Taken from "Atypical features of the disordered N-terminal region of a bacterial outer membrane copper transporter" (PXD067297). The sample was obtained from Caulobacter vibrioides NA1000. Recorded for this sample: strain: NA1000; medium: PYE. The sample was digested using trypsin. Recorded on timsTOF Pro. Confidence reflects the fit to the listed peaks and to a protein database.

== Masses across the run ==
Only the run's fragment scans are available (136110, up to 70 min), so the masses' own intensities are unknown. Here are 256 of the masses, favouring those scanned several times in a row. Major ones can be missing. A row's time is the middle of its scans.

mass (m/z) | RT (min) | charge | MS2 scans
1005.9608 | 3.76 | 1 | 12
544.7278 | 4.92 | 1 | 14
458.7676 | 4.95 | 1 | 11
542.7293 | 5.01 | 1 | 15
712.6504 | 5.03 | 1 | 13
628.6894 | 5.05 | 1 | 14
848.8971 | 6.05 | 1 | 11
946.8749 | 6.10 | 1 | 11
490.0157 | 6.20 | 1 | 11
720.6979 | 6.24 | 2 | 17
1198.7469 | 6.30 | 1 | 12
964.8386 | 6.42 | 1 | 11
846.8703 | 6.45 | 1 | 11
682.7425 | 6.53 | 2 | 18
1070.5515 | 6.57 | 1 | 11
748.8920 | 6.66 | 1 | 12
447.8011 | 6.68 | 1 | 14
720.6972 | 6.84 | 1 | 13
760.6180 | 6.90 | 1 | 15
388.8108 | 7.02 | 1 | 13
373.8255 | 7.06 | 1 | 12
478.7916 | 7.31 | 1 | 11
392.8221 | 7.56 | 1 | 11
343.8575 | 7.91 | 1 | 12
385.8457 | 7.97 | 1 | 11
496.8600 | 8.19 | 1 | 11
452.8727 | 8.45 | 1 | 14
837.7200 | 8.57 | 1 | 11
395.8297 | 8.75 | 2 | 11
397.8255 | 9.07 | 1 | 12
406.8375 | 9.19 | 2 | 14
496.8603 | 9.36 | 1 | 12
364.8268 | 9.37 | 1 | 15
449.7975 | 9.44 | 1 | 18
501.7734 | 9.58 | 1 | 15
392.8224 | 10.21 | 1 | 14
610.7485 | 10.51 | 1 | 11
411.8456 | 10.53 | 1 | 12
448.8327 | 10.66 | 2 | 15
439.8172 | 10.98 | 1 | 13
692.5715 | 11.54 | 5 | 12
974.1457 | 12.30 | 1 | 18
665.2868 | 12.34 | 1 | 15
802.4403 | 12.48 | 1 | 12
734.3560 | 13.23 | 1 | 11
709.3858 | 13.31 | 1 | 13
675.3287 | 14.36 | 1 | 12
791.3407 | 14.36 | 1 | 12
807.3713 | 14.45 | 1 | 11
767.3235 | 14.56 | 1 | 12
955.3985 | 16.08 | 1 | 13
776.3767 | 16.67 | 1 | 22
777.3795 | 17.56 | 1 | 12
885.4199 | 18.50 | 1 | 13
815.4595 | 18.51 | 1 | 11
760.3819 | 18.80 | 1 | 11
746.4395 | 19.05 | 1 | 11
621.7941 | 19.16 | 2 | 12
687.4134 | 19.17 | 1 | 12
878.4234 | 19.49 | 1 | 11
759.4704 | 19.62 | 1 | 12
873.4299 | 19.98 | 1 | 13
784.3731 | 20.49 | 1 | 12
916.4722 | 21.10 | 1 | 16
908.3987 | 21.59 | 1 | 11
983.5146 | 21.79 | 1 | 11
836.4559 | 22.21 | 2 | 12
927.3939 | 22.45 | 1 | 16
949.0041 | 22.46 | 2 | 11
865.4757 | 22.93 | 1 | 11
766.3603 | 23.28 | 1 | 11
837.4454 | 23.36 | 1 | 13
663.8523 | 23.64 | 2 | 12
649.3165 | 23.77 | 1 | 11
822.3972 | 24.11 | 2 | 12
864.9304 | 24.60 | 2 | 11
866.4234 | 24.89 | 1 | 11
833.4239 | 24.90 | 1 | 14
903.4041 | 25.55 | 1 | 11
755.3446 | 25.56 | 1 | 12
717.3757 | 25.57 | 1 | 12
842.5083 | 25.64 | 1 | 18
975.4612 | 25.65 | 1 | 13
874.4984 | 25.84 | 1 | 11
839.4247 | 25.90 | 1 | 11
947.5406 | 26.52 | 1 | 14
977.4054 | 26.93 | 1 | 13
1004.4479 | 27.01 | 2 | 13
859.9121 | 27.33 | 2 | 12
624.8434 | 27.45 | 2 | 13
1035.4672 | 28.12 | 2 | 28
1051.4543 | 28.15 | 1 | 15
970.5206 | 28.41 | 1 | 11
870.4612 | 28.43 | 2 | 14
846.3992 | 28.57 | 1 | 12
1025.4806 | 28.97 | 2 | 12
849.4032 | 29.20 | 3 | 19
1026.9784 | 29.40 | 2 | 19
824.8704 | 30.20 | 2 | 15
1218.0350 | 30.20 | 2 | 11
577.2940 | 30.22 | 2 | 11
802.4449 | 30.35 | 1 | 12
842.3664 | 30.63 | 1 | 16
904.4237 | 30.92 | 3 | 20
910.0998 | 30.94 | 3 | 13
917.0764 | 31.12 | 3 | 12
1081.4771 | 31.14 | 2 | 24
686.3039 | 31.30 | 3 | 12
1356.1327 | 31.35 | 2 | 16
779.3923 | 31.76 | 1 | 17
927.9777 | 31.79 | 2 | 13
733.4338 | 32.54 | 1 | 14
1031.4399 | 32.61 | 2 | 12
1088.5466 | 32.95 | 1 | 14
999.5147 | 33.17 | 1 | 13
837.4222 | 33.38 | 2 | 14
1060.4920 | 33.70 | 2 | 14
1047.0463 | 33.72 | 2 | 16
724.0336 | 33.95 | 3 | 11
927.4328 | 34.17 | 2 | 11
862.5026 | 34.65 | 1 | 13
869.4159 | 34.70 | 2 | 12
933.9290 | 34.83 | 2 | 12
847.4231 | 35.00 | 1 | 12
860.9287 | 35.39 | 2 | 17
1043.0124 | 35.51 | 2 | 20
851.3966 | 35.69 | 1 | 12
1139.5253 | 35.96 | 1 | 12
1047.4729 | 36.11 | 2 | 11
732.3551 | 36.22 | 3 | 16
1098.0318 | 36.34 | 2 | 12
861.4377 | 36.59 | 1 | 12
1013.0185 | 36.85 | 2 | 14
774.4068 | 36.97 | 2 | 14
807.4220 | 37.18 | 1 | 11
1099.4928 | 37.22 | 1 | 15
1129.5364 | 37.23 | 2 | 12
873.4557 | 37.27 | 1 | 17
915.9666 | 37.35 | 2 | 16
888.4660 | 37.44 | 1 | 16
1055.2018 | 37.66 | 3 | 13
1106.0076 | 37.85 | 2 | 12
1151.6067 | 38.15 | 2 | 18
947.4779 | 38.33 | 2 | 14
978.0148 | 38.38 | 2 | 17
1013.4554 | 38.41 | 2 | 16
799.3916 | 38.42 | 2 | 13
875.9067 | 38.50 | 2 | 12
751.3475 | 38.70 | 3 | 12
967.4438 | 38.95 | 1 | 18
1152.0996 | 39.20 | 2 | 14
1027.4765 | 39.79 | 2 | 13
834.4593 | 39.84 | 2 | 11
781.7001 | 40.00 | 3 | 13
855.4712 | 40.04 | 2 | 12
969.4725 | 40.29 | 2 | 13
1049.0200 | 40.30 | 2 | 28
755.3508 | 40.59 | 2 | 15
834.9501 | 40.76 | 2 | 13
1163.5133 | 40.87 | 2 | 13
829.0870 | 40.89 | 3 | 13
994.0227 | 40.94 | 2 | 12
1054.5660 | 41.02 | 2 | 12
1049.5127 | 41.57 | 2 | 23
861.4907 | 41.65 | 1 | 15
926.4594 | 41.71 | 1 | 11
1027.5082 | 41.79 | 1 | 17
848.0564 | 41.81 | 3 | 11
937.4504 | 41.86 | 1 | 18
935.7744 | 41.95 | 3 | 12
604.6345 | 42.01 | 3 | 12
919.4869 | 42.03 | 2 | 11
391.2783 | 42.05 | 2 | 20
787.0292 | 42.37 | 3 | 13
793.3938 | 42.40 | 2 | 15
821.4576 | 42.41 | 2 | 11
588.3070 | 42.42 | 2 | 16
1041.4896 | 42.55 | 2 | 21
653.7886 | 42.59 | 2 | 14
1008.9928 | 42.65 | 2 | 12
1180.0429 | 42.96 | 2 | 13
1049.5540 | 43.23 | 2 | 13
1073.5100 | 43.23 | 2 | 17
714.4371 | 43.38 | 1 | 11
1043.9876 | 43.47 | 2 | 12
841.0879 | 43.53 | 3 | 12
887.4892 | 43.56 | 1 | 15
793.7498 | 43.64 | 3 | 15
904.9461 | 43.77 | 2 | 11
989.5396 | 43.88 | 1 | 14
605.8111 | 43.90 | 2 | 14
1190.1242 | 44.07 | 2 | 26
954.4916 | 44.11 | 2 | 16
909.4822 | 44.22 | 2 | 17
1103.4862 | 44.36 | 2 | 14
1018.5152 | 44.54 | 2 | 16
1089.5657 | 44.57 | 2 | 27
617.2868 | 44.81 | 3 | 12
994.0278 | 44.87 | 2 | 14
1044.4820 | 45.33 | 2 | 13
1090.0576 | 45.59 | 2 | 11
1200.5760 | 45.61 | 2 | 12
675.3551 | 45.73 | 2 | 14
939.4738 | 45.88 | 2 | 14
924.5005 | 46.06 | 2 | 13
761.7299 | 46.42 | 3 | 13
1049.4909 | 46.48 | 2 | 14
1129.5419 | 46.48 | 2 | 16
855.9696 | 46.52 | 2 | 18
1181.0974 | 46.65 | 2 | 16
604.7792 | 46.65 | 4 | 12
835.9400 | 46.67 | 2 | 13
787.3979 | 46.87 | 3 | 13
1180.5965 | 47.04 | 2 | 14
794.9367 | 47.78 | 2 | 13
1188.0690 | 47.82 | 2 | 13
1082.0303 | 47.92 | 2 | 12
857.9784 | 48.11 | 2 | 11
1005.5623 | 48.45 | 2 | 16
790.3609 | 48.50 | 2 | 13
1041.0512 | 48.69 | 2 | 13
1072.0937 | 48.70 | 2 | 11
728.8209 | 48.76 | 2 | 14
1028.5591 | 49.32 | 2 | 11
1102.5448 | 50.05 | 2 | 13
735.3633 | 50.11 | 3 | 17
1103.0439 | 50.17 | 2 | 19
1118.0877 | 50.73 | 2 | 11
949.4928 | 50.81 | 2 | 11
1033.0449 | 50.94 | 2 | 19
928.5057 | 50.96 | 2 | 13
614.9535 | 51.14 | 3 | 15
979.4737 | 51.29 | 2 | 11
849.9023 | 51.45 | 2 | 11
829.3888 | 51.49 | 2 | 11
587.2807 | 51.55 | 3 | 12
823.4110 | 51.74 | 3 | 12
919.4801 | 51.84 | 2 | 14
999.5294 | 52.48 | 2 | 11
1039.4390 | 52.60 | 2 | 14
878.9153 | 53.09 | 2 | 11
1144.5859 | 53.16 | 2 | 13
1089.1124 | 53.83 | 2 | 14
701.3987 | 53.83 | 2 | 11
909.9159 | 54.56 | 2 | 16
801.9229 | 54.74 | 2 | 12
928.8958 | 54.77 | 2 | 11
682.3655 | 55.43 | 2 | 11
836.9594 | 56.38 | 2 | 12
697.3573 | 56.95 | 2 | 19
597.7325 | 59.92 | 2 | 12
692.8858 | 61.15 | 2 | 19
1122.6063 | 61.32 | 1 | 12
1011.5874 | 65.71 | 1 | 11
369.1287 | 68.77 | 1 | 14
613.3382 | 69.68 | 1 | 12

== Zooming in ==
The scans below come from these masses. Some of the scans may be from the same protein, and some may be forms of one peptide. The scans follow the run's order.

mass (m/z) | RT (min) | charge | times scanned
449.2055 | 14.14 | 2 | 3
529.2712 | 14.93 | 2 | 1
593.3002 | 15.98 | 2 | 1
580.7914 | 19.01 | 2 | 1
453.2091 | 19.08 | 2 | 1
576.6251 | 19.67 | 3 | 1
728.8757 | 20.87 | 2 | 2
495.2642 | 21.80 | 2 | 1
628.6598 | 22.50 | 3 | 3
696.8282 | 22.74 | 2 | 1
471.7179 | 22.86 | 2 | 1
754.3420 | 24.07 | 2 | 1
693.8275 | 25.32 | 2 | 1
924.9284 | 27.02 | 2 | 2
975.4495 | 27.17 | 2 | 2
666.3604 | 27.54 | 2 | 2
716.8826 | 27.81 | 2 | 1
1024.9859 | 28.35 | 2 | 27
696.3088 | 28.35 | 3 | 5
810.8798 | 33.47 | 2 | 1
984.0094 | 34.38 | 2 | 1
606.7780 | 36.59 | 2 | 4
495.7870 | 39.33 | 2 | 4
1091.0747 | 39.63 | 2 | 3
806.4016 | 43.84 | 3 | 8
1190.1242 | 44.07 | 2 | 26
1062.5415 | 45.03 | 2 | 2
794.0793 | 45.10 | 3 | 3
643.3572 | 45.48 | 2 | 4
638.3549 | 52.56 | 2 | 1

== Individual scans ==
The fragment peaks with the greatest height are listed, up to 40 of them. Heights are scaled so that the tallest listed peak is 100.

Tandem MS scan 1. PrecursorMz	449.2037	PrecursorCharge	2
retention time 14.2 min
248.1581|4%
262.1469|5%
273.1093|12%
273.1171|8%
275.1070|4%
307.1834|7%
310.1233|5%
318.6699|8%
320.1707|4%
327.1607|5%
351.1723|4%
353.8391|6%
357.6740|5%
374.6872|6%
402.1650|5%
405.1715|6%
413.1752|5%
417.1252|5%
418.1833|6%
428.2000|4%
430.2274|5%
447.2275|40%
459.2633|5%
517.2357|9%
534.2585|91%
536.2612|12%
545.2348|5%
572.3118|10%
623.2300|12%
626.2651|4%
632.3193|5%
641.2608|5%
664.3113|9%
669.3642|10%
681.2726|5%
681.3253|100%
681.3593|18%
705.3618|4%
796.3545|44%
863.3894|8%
Fragment annotation: 681.3253 -> y6; 534.2585 -> y5; 796.3545 -> y7; 447.2275 -> y4; 517.2357 -> y5-NH3; 273.1171 -> internal SQG; 262.1469 -> y2
Rank 1: TDFSQGSR
Confidence: almost certain

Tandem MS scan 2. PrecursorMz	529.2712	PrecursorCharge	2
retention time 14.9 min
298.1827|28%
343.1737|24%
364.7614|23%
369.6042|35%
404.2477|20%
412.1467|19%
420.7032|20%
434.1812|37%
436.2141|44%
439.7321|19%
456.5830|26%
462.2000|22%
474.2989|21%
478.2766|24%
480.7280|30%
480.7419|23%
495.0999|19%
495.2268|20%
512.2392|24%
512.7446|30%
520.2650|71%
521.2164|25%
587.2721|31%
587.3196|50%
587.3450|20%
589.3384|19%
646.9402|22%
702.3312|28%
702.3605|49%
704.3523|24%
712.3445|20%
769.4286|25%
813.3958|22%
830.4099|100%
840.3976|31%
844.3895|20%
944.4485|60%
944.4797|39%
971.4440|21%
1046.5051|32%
Fragment annotation: 830.4099 -> y7; 520.2650 -> precursor-H2O²⁺; 944.4485 -> y8; 587.3196 -> y5; 702.3605 -> y6; 343.1737 -> y6-NH3²⁺; 813.3958 -> y7-NH3
Rank 1: INQDGQLNR
Confidence: almost certain

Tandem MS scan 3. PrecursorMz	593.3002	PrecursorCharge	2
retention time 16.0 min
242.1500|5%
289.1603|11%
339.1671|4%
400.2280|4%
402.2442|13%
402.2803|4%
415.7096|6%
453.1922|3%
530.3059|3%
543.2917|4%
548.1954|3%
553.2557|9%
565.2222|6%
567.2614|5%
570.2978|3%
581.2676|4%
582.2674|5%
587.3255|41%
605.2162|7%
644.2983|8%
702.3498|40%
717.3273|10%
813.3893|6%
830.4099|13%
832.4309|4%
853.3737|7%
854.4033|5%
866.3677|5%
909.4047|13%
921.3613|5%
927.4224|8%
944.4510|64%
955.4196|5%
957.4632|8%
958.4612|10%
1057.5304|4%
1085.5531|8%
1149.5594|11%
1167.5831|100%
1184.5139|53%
Against scan 2, this peptide measures about 128.06 Da heavier. Recurring here: that scan's y5, y6, y7 and y8.
Fragment annotation: 944.4510 -> y8; 587.3255 -> y5; 702.3498 -> y6; 830.4099 -> y7; 402.2442 -> y3; 289.1603 -> y2; 927.4224 -> y8-NH3; 813.3893 -> y7-NH3; 415.7096 -> y7²⁺; 242.1500 -> b2; 339.1671 -> b3-NH3; 581.2676 -> b5-H2O; 1057.5304 -> y9; 530.3059 -> y4; 570.2978 -> y5-NH3
Rank 1: QINQDGQLNR
Confidence: almost certain

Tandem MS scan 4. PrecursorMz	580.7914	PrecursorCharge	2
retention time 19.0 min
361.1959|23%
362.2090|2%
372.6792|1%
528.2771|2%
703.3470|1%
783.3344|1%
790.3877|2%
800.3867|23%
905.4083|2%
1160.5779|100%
Fragment annotation: 1160.5779 -> precursor; 800.3867 -> b7; 361.1959 -> y2; 905.4083 -> y7; 790.3877 -> y6; 703.3470 -> y5
Rank 1: VRDSQVDWR
Confidence: almost certain

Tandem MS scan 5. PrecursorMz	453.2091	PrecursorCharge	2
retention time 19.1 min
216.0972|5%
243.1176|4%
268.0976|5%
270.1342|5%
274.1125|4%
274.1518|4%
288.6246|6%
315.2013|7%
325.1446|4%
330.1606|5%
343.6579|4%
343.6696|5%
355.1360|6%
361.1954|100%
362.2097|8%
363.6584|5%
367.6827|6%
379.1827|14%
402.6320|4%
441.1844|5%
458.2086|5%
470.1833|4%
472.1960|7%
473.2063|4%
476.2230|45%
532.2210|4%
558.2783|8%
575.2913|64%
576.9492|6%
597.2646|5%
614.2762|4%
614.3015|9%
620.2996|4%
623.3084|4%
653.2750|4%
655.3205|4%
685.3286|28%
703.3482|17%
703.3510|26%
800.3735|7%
Fragment annotation: 361.1954 -> y2; 575.2913 -> y4; 476.2230 -> y3; 685.3286 -> y5-H2O; 703.3510 -> y5; 458.2086 -> y3-H2O; 216.0972 -> internal SQ; 343.6696 -> y5-NH3²⁺
Rank 1: DSQVDWR
Confidence: almost certain

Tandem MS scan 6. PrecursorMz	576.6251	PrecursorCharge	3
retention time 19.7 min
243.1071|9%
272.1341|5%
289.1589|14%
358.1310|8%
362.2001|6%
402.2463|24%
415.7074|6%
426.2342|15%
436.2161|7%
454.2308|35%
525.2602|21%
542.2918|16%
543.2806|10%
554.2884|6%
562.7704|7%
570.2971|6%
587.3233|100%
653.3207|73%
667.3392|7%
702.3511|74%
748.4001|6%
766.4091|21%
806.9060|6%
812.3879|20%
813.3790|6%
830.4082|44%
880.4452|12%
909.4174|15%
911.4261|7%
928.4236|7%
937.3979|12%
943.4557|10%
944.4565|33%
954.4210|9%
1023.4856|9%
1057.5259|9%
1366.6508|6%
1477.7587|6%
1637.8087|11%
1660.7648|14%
Against scan 3, the neutral mass is about 542.27 Da heavier. The peaks in common include that scan's y2, y3, y5, y6, y7, y7²⁺, y8 and y9.
Fragment annotation: 587.3233 -> y5; 702.3511 -> y6; 653.3207 -> b7-H2O; 830.4082 -> y7; 454.2308 -> b5-H2O; 944.4565 -> y8; 402.2463 -> y3; 766.4091 -> b8-H2O; 525.2602 -> b6-H2O; 812.3879 -> y7-H2O; 289.1589 -> y2; 880.4452 -> b9-H2O; 543.2806 -> b6; 243.1071 -> internal NQ; 1057.5259 -> y9; 415.7074 -> y7²⁺; 570.2971 -> y5-NH3; 813.3790 -> y7-NH3; 272.1341 -> y2-NH3
Rank 1: VDGTVAQINQDGQLNR
Confidence: almost certain

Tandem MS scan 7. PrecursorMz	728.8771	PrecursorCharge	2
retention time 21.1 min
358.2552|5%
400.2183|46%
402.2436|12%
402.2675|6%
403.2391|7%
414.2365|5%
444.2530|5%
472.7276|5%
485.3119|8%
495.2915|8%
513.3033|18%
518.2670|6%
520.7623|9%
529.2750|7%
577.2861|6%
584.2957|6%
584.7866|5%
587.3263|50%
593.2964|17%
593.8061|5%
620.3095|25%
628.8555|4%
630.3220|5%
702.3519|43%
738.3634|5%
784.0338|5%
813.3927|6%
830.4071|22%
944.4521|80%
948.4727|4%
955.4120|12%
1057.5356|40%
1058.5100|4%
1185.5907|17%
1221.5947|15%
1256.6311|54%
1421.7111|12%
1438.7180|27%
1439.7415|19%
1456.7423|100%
Against scan 6, this peptide measures about 271.11 Da lighter. Recurring here: that scan's y3, y5, y6, y7, y8 and y9.
Fragment annotation: 1456.7423 -> precursor; 944.4521 -> y8; 1256.6311 -> y11; 587.3263 -> y5; 400.2183 -> b4; 702.3519 -> y6; 1057.5356 -> y9; 620.3095 -> y11-NH3²⁺; 830.4071 -> y7; 513.3033 -> b5; 593.2964 -> y10²⁺; 1185.5907 -> y10; 402.2436 -> y3; 520.7623 -> y9-NH3²⁺; 495.2915 -> b5-H2O; 529.2750 -> y9²⁺; 584.2957 -> y10-H2O²⁺; 813.3927 -> y7-NH3; 584.7866 -> y10-NH3²⁺; 738.3634 -> b7-NH3; 472.7276 -> y8²⁺
Rank 1: TVAQINQDGQLNR
Confidence: almost certain

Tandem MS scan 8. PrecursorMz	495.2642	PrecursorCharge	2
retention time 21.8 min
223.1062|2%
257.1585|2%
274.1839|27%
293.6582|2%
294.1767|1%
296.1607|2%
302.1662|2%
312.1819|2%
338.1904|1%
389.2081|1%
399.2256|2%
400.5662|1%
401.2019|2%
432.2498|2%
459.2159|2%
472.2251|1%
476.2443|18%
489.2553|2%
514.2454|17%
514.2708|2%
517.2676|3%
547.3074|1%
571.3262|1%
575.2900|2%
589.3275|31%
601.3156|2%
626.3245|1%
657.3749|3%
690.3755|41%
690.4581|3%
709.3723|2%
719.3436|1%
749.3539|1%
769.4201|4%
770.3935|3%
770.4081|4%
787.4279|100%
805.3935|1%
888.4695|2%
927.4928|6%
Fragment annotation: 787.4279 -> y7; 690.3755 -> y6; 589.3275 -> y5; 274.1839 -> y2; 476.2443 -> y4; 514.2454 -> internal PTISD; 770.4081 -> y7-NH3; 769.4201 -> y7-H2O; 888.4695 -> y8; 257.1585 -> y2-NH3; 401.2019 -> b4; 459.2159 -> y4-NH3; 601.3156 -> b6; 389.2081 -> y3
Rank 1: TTPTISDVR
Confidence: almost certain

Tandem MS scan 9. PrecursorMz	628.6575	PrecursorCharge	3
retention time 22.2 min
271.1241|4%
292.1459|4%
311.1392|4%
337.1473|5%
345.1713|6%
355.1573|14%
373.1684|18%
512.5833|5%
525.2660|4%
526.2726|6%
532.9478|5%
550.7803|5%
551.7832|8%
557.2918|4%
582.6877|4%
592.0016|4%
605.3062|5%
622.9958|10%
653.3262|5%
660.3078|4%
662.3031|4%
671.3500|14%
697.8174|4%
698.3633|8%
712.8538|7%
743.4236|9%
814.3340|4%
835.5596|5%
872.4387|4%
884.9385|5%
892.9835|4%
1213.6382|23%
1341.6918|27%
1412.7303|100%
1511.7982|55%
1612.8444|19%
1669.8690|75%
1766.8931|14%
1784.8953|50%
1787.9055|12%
Fragment annotation: 1412.7303 -> y12; 1669.8690 -> y15; 1511.7982 -> y13; 1784.8953 -> y16; 1341.6918 -> y11; 1213.6382 -> y10; 1612.8444 -> y14; 373.1684 -> b4; 355.1573 -> b4-H2O; 1766.8931 -> y16-H2O; 671.3500 -> y11²⁺; 743.4236 -> y6; 653.3262 -> b7-H2O; 550.7803 -> y9²⁺; 525.2660 -> b6-H2O; 557.2918 -> y15³⁺
Rank 1: VDGTVAQINQDGQLNRR
Confidence: almost certain

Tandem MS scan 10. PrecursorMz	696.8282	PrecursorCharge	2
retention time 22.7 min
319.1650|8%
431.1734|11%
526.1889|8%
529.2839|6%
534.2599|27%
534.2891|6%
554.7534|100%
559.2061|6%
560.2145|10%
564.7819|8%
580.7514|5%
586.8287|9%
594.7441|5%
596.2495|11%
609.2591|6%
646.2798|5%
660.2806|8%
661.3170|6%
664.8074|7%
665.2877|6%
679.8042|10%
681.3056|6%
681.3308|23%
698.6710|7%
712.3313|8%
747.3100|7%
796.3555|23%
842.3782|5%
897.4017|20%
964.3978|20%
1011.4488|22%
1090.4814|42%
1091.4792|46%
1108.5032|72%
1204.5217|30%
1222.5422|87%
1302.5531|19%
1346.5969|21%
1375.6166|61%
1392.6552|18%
Relative to scan 1, the neutral mass is about 495.25 Da heavier. Recurring here: that scan's y5, y6 and y7.
Fragment annotation: 554.7534 -> y10²⁺; 1222.5422 -> y11; 1108.5032 -> y10; 1091.4792 -> y10-NH3; 1090.4814 -> y10-H2O; 1204.5217 -> y11-H2O; 534.2599 -> y5; 681.3308 -> y6; 796.3555 -> y7; 1011.4488 -> y9; 897.4017 -> y8; 1392.6552 -> precursor; 712.3313 -> b7
Rank 1: GLNPNTDFSQGSR
Confidence: almost certain

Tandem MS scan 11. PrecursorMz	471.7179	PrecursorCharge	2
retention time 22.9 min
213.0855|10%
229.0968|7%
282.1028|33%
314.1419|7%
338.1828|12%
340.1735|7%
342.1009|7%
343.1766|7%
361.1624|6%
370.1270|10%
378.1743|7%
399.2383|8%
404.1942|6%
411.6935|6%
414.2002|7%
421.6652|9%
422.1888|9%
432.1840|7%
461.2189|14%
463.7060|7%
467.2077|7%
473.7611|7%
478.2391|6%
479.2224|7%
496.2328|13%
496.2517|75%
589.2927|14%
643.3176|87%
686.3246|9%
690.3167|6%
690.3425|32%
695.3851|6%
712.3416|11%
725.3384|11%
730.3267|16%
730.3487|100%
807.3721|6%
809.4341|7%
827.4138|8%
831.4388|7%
Fragment annotation: 730.3487 -> y6; 643.3176 -> y5; 496.2517 -> y4; 282.1028 -> b3-H2O; 338.1828 -> y2; 712.3416 -> y6-H2O; 213.0855 -> b2; 827.4138 -> y7; 414.2002 -> y7²⁺; 479.2224 -> y4-NH3; 478.2391 -> y4-H2O
Rank 1: N[Deamidated]PSFGTYR
Confidence: almost certain

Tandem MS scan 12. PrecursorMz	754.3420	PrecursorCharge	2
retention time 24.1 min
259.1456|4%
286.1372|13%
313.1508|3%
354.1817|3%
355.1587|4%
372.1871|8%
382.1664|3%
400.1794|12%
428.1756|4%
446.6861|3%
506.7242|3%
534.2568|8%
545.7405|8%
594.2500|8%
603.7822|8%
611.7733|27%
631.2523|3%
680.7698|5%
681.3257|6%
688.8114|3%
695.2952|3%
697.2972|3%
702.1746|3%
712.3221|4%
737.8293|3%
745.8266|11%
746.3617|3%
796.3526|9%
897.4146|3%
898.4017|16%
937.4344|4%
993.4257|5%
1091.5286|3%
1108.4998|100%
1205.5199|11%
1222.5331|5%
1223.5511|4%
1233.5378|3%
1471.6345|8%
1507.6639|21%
Compared with scan 10, the neutral mass is about 115.03 Da heavier. Shared peaks include scan 10's y5, y6, y7, y10 and y11.
Fragment annotation: 1108.4998 -> y10; 611.7733 -> y11²⁺; 1507.6639 -> precursor; 286.1372 -> b3; 400.1794 -> b4; 745.8266 -> precursor-NH3²⁺; 1205.5199 -> y11-NH3; 796.3526 -> y7; 594.2500 -> b6-NH3; 372.1871 -> a4; 534.2568 -> y5; 545.7405 -> y10-H2O²⁺; 681.3257 -> y6; 1222.5331 -> y11; 993.4257 -> y9-H2O; 712.3221 -> b7; 428.1756 -> internal PNTD; 695.2952 -> b7-NH3; 382.1664 -> b4-H2O; 313.1508 -> internal PNT
Rank 1: DGLNPNTDFSQGSR
Confidence: highly likely

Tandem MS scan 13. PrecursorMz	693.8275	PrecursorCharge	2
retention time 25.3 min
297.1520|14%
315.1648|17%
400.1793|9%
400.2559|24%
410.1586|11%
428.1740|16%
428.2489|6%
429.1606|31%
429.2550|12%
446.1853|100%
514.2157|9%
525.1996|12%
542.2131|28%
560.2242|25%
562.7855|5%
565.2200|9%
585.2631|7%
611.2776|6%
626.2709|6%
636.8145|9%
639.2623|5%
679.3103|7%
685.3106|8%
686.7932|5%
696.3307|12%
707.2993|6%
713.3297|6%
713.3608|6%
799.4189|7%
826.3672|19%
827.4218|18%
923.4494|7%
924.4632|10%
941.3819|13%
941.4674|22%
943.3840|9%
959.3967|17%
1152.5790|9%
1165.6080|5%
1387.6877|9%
Fragment annotation: 446.1853 -> y4; 429.1606 -> y4-NH3; 542.2131 -> y5-H2O; 560.2242 -> y5; 400.2559 -> a4; 941.4674 -> b10; 827.4218 -> b9; 959.3967 -> y10; 315.1648 -> b3; 428.1740 -> y4-H2O; 297.1520 -> b3-H2O; 941.3819 -> y10-H2O; 696.3307 -> b8-H2O; 400.1793 -> internal DGLN; 685.3106 -> precursor-NH3²⁺; 923.4494 -> b10-H2O; 428.2489 -> b4
Rank 1: VTNIGGDGLNPNTD
Confidence: highly likely

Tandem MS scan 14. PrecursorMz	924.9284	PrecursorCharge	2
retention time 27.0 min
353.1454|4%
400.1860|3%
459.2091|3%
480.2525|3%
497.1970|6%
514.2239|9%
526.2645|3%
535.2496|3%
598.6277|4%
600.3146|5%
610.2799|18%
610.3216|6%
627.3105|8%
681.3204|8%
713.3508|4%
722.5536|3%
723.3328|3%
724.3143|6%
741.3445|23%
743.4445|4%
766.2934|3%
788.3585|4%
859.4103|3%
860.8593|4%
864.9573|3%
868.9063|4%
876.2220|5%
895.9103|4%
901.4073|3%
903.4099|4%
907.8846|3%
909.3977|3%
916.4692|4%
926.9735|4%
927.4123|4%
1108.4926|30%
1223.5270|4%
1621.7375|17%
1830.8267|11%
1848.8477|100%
Compared with scan 12, the neutral mass is about 341.17 Da heavier. The peaks in common include that scan's y6 and y10. Shifted by that mass: scan 12's b3 to 627.3105 (b7 here), b4 to 741.3445 (b8 here).
Fragment annotation: 1848.8477 -> precursor; 1108.4926 -> y10; 741.3445 -> b8; 610.2799 -> b7-NH3; 1621.7375 -> y16; 514.2239 -> b6; 681.3204 -> y6; 627.3105 -> b7; 497.1970 -> b6-NH3; 724.3143 -> b8-NH3; 713.3508 -> a8; 723.3328 -> b8-H2O
Rank 1: NIGGDGLNPNTDFSQGSR
Confidence: highly likely

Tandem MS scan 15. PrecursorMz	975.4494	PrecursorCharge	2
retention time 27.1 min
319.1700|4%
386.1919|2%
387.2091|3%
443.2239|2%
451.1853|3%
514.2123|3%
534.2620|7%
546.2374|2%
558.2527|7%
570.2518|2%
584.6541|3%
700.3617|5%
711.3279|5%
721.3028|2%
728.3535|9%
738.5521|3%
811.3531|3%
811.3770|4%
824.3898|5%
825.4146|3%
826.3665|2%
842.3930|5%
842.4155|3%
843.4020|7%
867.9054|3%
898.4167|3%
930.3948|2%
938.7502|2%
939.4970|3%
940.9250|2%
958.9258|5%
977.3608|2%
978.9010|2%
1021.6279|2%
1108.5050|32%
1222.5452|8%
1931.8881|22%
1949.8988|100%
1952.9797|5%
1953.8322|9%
Compared with scan 14, this peptide measures about 101.04 Da heavier. The peaks in common include scan 14's y10. Shifted by that mass: scan 14's b7 to 728.3535 (b8 here), b8 to 842.3930 (b9 here).
Fragment annotation: 1949.8988 -> precursor; 1108.5050 -> y10; 728.3535 -> b8; 1222.5452 -> y11; 534.2620 -> y5; 558.2527 -> b6; 711.3279 -> b8-NH3; 824.3898 -> b9-H2O; 700.3617 -> a8; 842.3930 -> b9; 319.1700 -> y3; 811.3531 -> y16²⁺; 867.9054 -> y17²⁺; 546.2374 -> y10-NH3²⁺; 443.2239 -> b5
Rank 1: TNIGGDGLNPNTDFSQGSR
Confidence: highly likely

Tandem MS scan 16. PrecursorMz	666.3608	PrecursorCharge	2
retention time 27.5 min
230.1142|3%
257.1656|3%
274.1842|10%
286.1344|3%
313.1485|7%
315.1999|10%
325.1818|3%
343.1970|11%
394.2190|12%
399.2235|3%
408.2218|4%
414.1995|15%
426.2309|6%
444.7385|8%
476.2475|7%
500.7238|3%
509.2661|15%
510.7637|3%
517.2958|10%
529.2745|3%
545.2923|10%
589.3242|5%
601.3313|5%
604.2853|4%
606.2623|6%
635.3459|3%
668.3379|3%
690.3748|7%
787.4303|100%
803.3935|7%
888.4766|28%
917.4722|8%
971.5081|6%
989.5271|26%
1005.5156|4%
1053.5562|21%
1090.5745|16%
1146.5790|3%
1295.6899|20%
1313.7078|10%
Compared with scan 8, the neutral mass is about 342.19 Da heavier. The peaks in common include scan 8's y2, y4, y5, y6, y7 and y8.
Fragment annotation: 787.4303 -> y7; 888.4766 -> y8; 989.5271 -> y9; 1090.5745 -> y10; 394.2190 -> y7²⁺; 343.1970 -> b4; 545.2923 -> b6; 517.2958 -> a6; 315.1999 -> a4; 274.1842 -> y2; 444.7385 -> y8²⁺; 476.2475 -> y4; 690.3748 -> y6; 426.2309 -> b5-H2O; 971.5081 -> y9-H2O; 589.3242 -> y5; 399.2235 -> internal PTIS; 325.1818 -> b4-H2O
Rank 1: GAITTTPTISDVR
Confidence: almost certain

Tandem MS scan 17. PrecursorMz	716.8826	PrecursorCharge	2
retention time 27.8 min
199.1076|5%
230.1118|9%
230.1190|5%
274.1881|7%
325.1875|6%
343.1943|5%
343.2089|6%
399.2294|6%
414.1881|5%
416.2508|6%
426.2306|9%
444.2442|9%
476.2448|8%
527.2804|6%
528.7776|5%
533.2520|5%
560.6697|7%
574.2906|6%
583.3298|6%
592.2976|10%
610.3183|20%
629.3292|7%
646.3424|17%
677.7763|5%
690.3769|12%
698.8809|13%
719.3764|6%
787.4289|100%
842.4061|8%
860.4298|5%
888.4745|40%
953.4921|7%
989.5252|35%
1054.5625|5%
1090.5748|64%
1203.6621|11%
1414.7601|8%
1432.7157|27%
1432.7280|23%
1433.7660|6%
Compared with scan 16, the neutral mass is about 101.04 Da heavier. Shared peaks include that scan's y2, y4, y6, y7, y8, y9 and y10. Moved by the same mass: scan 16's b4 to 444.2442 (b5 here), b6 to 646.3424 (b7 here).
Fragment annotation: 787.4289 -> y7; 1090.5748 -> y10; 888.4745 -> y8; 989.5252 -> y9; 646.3424 -> b7; 690.3769 -> y6; 1203.6621 -> y11; 444.2442 -> b5; 230.1118 -> b3; 426.2306 -> b5-H2O; 476.2448 -> y4; 274.1881 -> y2; 629.3292 -> y12-NH3²⁺; 325.1875 -> b4-H2O; 416.2508 -> a5; 527.2804 -> b6-H2O; 343.1943 -> b4; 199.1076 -> internal TP
Rank 1: TGAITTTPTISDVR
Confidence: almost certain

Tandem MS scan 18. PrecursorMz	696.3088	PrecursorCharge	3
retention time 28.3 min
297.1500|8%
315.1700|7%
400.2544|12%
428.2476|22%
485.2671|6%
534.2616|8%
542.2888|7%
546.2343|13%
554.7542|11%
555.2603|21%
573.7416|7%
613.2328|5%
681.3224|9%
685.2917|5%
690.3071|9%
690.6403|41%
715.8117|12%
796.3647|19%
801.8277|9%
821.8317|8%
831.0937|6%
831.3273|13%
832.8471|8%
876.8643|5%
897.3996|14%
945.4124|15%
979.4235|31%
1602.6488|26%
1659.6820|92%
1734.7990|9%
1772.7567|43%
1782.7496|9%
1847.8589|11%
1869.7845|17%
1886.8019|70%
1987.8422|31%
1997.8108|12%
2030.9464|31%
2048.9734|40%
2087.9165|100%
Fragment annotation: nothing assigned
Rank 1: not identified

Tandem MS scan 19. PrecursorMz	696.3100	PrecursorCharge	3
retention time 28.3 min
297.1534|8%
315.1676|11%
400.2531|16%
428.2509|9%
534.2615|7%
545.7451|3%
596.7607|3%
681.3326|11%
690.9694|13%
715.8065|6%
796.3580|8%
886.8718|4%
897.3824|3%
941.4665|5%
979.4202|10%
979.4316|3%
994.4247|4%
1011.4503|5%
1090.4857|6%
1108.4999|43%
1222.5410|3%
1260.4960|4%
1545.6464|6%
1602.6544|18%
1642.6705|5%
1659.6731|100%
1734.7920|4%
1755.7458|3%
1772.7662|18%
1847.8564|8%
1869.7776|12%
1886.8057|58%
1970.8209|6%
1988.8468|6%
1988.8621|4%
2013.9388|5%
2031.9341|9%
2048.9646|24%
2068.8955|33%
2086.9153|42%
Relative to scan 15, this peptide measures about 137.02 Da heavier. Recurring here: scan 15's y5, y10 and y11. Moved by the same mass: scan 15's b9 to 979.4202 (b10 here).
Fragment annotation: 1659.6731 -> y16; 1886.8057 -> y18; 1108.4999 -> y10; 2086.9153 -> precursor; 1772.7662 -> y17; 1602.6544 -> y15; 400.2531 -> a4; 1869.7776 -> y18-NH3; 681.3326 -> y6; 315.1676 -> b3; 979.4202 -> b10; 428.2509 -> b4; 297.1534 -> b3-H2O; 796.3580 -> y7; 534.2615 -> y5; 1545.6464 -> y14; 1970.8209 -> y19-NH3; 1090.4857 -> y10-H2O; 1642.6705 -> y16-NH3; 1011.4503 -> y9; 886.8718 -> y17²⁺; 994.4247 -> y19²⁺; 1222.5410 -> y11; 1755.7458 -> y17-NH3; 545.7451 -> y10-H2O²⁺
Rank 1: VTNIGGDGLNPNTDFSQGSR and a potassium ion in place of a proton (+37.956 Da), position not fixed by the fragments
Confidence: highly likely

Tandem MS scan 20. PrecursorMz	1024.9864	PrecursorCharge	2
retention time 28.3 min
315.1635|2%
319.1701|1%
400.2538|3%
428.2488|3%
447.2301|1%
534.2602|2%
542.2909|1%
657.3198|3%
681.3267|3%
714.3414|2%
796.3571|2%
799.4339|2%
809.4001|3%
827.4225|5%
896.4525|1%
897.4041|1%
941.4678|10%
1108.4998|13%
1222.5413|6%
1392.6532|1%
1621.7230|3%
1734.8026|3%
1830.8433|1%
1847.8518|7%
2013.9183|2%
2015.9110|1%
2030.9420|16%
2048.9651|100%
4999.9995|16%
Relative to scan 19, the neutral mass is about 37.95 Da lighter. The peaks in common include scan 19's b3, b4, y5, y6, y7, y10 and y11. Shifted by that mass: that scan's b10 to 941.4678, y16 to 1621.7230, y17 to 1734.8026.
Fragment annotation: 2048.9651 -> precursor; 1108.4998 -> y10; 941.4678 -> b10; 1222.5413 -> y11; 827.4225 -> b9; 428.2488 -> b4; 400.2538 -> a4; 1621.7230 -> y16; 657.3198 -> b7; 681.3267 -> y6; 1734.8026 -> y17; 534.2602 -> y5; 315.1635 -> b3; 796.3571 -> y7; 799.4339 -> a9; 714.3414 -> b8; 897.4041 -> y8; 319.1701 -> y3; 542.2909 -> b6; 447.2301 -> y4; 1830.8433 -> y18-H2O; 1392.6532 -> y13
Rank 1: VTNIGGDGLNPNTDFSQGSR
Confidence: almost certain

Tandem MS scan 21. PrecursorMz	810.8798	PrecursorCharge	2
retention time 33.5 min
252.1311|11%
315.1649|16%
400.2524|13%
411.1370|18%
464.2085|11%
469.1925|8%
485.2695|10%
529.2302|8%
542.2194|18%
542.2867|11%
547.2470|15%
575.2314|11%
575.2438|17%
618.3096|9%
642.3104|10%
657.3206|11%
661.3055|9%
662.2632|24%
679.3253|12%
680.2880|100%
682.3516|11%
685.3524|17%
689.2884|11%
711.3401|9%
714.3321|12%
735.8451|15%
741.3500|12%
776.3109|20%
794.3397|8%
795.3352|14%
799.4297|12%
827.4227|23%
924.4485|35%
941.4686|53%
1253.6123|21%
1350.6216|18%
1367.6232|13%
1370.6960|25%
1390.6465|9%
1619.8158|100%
Compared with scan 13, this peptide measures about 234.10 Da heavier. The peaks in common include that scan's b3, b9 and b10. Moved by the same mass: scan 13's y4 to 680.2880 (y6 here), y5 to 794.3397 (y7 here).
Fragment annotation: 680.2880 -> y6; 941.4686 -> b10; 924.4485 -> b10-NH3; 827.4227 -> b9; 1253.6123 -> b13; 776.3109 -> y7-H2O; 1350.6216 -> b14-H2O; 575.2438 -> internal PNTDF; 315.1649 -> b3; 714.3321 -> b8; 799.4297 -> a9; 657.3206 -> b7; 542.2867 -> b6; 485.2695 -> b5; 469.1925 -> y4; 794.3397 -> y7
Rank 1: VTNIGGDGLNPNTDFS
Confidence: almost certain

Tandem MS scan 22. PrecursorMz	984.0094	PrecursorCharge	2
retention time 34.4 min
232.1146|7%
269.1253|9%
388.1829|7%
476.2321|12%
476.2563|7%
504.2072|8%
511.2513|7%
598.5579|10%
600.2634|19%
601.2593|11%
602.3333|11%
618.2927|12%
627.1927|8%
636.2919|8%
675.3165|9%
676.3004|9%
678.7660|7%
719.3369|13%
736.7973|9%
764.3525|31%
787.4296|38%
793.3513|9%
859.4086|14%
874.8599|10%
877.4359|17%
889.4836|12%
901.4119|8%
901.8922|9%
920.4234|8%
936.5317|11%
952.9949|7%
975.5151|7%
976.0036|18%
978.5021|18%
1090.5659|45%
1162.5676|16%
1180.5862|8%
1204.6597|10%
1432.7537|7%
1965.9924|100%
Relative to scan 17, the neutral mass is about 534.25 Da heavier. The peaks in common include scan 17's y7 and y10. Shifted by that mass: that scan's b3 to 764.3525 (b8 here), b4 to 877.4359 (b9 here), b5 to 978.5021 (b10 here), b7 to 1180.5862 (b12 here).
Fragment annotation: 1090.5659 -> y10; 787.4296 -> y7; 764.3525 -> b8; 978.5021 -> b10; 877.4359 -> b9; 1162.5676 -> b12-H2O; 859.4086 -> b9-H2O; 618.2927 -> b6-H2O; 602.3333 -> y11²⁺; 675.3165 -> b7-H2O; 676.3004 -> b7-NH3; 636.2919 -> b6; 1180.5862 -> b12; 1432.7537 -> y14
Rank 1: AFNTTTGAITTTPTISDVR
Confidence: highly likely

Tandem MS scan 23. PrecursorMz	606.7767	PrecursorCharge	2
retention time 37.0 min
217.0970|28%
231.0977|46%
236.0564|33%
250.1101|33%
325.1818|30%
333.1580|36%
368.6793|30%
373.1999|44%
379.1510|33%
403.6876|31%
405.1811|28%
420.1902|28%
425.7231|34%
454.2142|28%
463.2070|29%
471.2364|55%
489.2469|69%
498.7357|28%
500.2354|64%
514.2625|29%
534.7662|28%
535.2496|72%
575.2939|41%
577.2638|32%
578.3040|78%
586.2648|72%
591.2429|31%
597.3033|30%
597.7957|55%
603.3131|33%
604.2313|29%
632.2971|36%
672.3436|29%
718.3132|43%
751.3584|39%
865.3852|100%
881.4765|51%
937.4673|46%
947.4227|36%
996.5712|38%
Fragment annotation: 865.3852 -> b8; 586.2648 -> b6-NH3; 489.2469 -> b5; 471.2364 -> b5-H2O; 231.0977 -> y2-H2O; 333.1580 -> b3; 947.4227 -> b9-NH3; 463.2070 -> y4
Rank 1: FQGGVNFDVTE
Confidence: more likely than not

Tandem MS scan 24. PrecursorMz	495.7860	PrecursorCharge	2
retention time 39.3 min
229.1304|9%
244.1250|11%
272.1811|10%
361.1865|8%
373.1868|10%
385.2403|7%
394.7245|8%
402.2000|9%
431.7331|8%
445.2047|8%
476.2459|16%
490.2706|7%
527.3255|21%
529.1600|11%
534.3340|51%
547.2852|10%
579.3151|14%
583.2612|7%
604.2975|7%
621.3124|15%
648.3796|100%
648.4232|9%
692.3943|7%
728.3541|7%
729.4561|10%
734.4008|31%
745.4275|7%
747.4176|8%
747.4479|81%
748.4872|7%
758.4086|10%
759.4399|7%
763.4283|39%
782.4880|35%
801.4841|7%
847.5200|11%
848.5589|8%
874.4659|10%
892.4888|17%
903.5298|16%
Fragment annotation: 648.3796 -> y5; 747.4479 -> y6; 534.3340 -> y4; 903.5298 -> y8; 244.1250 -> b3; 604.2975 -> b6
Rank 1: SGVVNFVLR
Confidence: almost certain

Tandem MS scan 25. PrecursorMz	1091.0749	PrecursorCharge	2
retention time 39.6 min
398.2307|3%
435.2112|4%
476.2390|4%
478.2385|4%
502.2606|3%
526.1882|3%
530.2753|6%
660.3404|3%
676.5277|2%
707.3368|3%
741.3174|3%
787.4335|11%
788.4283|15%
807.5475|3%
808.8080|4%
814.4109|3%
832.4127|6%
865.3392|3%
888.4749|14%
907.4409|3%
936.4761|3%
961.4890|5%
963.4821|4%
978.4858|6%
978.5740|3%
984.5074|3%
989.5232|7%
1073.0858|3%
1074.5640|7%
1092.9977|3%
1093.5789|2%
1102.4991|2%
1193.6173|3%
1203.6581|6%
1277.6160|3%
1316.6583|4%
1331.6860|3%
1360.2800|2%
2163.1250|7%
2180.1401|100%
Relative to scan 17, this peptide measures about 748.38 Da heavier. Shared peaks include that scan's y4, y7, y8, y9 and y11. Shifted by that mass: scan 17's b3 to 978.4858 (b10 here).
Fragment annotation: 888.4749 -> y8; 787.4335 -> y7; 989.5232 -> y9; 1074.5640 -> b11-NH3; 832.4127 -> b8-H2O; 978.4858 -> b10; 1203.6581 -> y11; 476.2390 -> y4; 907.4409 -> b9
Rank 1: ITAFNTTTGAITTTPTISDVR
Confidence: highly likely

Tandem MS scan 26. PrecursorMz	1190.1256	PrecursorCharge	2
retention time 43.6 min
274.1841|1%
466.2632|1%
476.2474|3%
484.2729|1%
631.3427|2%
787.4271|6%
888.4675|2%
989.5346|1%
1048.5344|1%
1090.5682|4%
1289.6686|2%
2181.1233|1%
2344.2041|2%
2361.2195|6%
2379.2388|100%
Relative to scan 25, the neutral mass is about 198.10 Da heavier. The peaks in common include scan 25's y4, y7, y8 and y9.
Fragment annotation: 2379.2388 -> precursor; 787.4271 -> y7; 1090.5682 -> y10; 476.2474 -> y4; 1289.6686 -> b13; 631.3427 -> b6; 888.4675 -> y8; 466.2632 -> b5-H2O; 274.1841 -> y2; 2181.1233 -> y21; 989.5346 -> y9; 484.2729 -> b5; 1048.5344 -> b10
Rank 1: TPITAFNTTTGAITTTPTISDVR
Confidence: highly likely

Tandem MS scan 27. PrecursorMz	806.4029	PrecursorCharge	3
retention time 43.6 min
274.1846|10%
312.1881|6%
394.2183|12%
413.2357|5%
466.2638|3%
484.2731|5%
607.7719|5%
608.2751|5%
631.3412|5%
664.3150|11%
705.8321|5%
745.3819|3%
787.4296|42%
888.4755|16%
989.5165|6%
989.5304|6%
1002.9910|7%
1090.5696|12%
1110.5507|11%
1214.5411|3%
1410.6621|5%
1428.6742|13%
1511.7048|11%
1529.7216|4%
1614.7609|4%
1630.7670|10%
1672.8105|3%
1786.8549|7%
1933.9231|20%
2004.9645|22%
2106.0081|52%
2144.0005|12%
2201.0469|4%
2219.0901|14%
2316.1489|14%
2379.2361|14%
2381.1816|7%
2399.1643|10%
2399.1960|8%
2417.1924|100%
Fragment annotation: nothing assigned
Rank 1: not identified

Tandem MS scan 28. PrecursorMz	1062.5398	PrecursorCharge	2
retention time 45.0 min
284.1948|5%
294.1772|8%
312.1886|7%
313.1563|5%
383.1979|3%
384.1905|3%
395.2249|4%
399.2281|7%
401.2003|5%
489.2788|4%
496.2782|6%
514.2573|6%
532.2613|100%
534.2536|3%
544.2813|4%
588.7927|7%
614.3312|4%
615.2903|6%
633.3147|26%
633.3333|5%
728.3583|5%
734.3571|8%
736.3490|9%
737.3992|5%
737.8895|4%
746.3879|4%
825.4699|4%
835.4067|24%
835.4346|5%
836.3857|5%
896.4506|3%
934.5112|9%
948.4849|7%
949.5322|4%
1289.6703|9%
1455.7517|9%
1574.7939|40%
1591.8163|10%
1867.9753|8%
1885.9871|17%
Compared with scan 26, this peptide measures about 255.17 Da lighter. Recurring here: scan 26's b13. Shifted by that mass: scan 26's y7 to 532.2613 (y5 here), y9 to 734.3571 (y7 here), y10 to 835.4067 (y8 here).
Fragment annotation: 532.2613 -> y5; 1574.7939 -> b16-H2O; 633.3147 -> y6; 835.4067 -> y8; 1885.9871 -> b19-H2O; 1289.6703 -> b13; 734.3571 -> y7; 294.1772 -> b3-H2O; 948.4849 -> y9; 312.1886 -> b3; 615.2903 -> y6-H2O; 514.2573 -> y5-H2O; 728.3583 -> b7-NH3; 401.2003 -> internal TTTP; 284.1948 -> a3; 395.2249 -> b4-H2O
Rank 1: TPITAFNTTTGAITTTPTISD
Confidence: highly likely

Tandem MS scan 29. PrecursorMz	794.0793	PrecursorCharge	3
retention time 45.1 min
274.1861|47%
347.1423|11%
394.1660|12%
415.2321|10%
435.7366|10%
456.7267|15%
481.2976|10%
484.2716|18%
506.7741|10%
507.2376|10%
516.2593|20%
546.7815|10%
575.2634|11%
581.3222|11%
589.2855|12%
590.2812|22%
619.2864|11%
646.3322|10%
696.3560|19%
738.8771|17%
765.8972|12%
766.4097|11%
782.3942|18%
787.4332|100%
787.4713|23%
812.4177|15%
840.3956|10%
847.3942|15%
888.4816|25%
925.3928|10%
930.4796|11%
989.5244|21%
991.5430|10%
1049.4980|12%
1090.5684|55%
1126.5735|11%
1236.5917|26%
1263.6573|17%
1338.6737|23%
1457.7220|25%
Against scan 26, the neutral mass is about 0.98 Da heavier. Shared peaks include scan 26's b5, y2, y7, y8, y9 and y10. Shifted by that mass: scan 26's b10 to 1049.4980.
Fragment annotation: 787.4332 -> y7; 1090.5684 -> y10; 274.1861 -> y2; 888.4816 -> y8; 989.5244 -> y9; 484.2716 -> b5; 1049.4980 -> b10; 435.7366 -> y8-H2O²⁺
Rank 1: TPITAFN[Deamidated]TTTGAITTTPTISDVR
Confidence: more likely than not

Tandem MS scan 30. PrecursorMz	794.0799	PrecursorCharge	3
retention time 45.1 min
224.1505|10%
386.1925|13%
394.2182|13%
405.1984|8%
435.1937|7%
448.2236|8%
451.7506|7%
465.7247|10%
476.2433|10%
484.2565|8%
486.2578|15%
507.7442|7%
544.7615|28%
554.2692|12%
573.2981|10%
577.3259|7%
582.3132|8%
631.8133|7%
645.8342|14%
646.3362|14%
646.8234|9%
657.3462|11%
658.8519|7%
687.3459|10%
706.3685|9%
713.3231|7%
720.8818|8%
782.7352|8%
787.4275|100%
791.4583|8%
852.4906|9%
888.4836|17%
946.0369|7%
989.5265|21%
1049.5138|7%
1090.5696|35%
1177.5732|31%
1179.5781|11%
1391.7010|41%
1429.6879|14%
Compared with scan 26, this peptide measures about 0.98 Da heavier. The peaks in common include scan 26's y4, y7, y8, y9 and y10. Moved by the same mass: that scan's b10 to 1049.5138.
Fragment annotation: 787.4275 -> y7; 1391.7010 -> b14; 1090.5696 -> y10; 1177.5732 -> b12; 989.5265 -> y9; 888.4836 -> y8; 486.2578 -> y9-H2O²⁺; 394.2182 -> y7²⁺; 657.3462 -> y13-H2O²⁺; 476.2433 -> y4; 1049.5138 -> b10
Rank 1: TPITAFN[Deamidated]TTTGAITTTPTISDVR
Confidence: more likely than not

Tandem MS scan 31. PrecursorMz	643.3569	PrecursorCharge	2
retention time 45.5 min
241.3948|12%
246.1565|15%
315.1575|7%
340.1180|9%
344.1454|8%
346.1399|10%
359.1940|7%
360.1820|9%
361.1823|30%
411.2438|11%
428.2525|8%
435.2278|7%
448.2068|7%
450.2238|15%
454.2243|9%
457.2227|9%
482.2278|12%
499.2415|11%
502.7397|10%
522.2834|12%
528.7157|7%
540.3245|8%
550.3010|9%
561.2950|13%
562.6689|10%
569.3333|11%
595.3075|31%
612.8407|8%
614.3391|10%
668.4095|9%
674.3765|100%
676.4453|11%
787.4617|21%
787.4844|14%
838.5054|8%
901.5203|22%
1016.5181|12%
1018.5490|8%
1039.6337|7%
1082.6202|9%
Fragment annotation: 674.3765 -> y6; 595.3075 -> b6-NH3; 361.1823 -> y3; 901.5203 -> y8; 787.4617 -> y7; 246.1565 -> y2; 561.2950 -> y5; 482.2278 -> b5-NH3; 1016.5181 -> y9; 499.2415 -> b5; 838.5054 -> b8; 448.2068 -> y4
Rank 1: GVLDNILISDAR
Confidence: almost certain

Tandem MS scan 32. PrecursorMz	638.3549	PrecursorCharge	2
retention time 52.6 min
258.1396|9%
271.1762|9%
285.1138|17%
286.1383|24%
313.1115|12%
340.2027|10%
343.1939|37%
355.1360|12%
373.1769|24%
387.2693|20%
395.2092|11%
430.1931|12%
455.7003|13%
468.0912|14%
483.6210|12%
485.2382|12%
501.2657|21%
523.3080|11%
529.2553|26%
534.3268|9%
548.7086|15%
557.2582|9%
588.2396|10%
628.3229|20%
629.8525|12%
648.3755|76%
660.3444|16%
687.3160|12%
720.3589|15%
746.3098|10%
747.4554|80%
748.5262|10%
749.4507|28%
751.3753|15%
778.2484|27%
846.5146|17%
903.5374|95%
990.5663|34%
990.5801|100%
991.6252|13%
Compared with scan 24, this peptide measures about 285.14 Da heavier. Shared peaks include scan 24's y4, y5, y6 and y8. Shifted by that mass: scan 24's b3 to 529.2553 (b6 here).
Fragment annotation: 903.5374 -> y8; 747.4554 -> y6; 648.3755 -> y5; 343.1939 -> internal VSGV; 990.5663 -> y9; 529.2553 -> b6; 286.1383 -> b3; 373.1769 -> b4; 501.2657 -> a6; 628.3229 -> b7; 387.2693 -> y3; 846.5146 -> y7; 629.8525 -> precursor-NH3²⁺; 430.1931 -> b5; 258.1396 -> a3; 271.1762 -> y2-NH3; 534.3268 -> y4
Rank 1: DAVSGVVNFVLR
Confidence: almost certain

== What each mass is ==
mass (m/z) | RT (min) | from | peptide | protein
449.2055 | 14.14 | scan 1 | TDFSQGSR | chvT
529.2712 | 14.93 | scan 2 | INQDGQLNR | chvT
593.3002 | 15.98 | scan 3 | QINQDGQLNR | chvT
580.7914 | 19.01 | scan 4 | VRDSQVDWR | chvT
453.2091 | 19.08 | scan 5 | DSQVDWR | chvT
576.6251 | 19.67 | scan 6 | VDGTVAQINQDGQLNR | chvT
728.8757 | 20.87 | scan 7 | TVAQINQDGQLNR | chvT
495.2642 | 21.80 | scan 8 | TTPTISDVR | chvT
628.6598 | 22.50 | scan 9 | VDGTVAQINQDGQLNRR | chvT
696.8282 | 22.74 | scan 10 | GLNPNTDFSQGSR | chvT
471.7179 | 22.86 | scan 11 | N[Deamidated]PSFGTYR | chvT
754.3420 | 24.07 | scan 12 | DGLNPNTDFSQGSR | chvT
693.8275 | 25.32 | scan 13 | VTNIGGDGLNPNTD | chvT
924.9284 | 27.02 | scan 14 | NIGGDGLNPNTDFSQGSR | chvT
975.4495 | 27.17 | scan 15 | TNIGGDGLNPNTDFSQGSR | chvT
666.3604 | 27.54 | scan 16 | GAITTTPTISDVR | chvT
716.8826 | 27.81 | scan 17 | TGAITTTPTISDVR | chvT
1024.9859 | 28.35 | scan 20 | VTNIGGDGLNPNTDFSQGSR | chvT
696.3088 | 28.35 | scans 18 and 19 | VTNIGGDGLNPNTDFSQGSR and a potassium ion in place of a proton (+37.956 Da), position not fixed by the fragments | chvT
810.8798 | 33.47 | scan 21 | VTNIGGDGLNPNTDFS | chvT
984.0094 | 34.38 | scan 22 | AFNTTTGAITTTPTISDVR | chvT
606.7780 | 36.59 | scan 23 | FQGGVNFDVTE (uncertain) | chvT, if the peptide is right
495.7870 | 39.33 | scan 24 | SGVVNFVLR | chvT
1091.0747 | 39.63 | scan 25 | ITAFNTTTGAITTTPTISDVR | chvT
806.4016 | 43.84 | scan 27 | not assigned | -
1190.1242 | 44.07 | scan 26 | TPITAFNTTTGAITTTPTISDVR | chvT
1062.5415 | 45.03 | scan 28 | TPITAFNTTTGAITTTPTISD | chvT
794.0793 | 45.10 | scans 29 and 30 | TPITAFN[Deamidated]TTTGAITTTPTISDVR (uncertain) | chvT, if the peptide is right
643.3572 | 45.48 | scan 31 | GVLDNILISDAR | chvT
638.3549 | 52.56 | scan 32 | DAVSGVVNFVLR | chvT

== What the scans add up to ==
- Scans 1, 2, 3, 4, 5, 6, 7, 8, 9, 10, 11, 12, 13, 14, 15, 16, 17, 19, 20, 21, 22, 24, 25, 26, 28, 31 and 32: 26 peptides of TonB-dependent outer membrane receptor ChvT (chvT, A0A0H3CCA6). These scans cover residues 166-177, 185-201, 229-237, 257-268, 330-337, 345-364 and 451-473 of its 1093 residues. Scans 23, 29 and 30 may belong here too.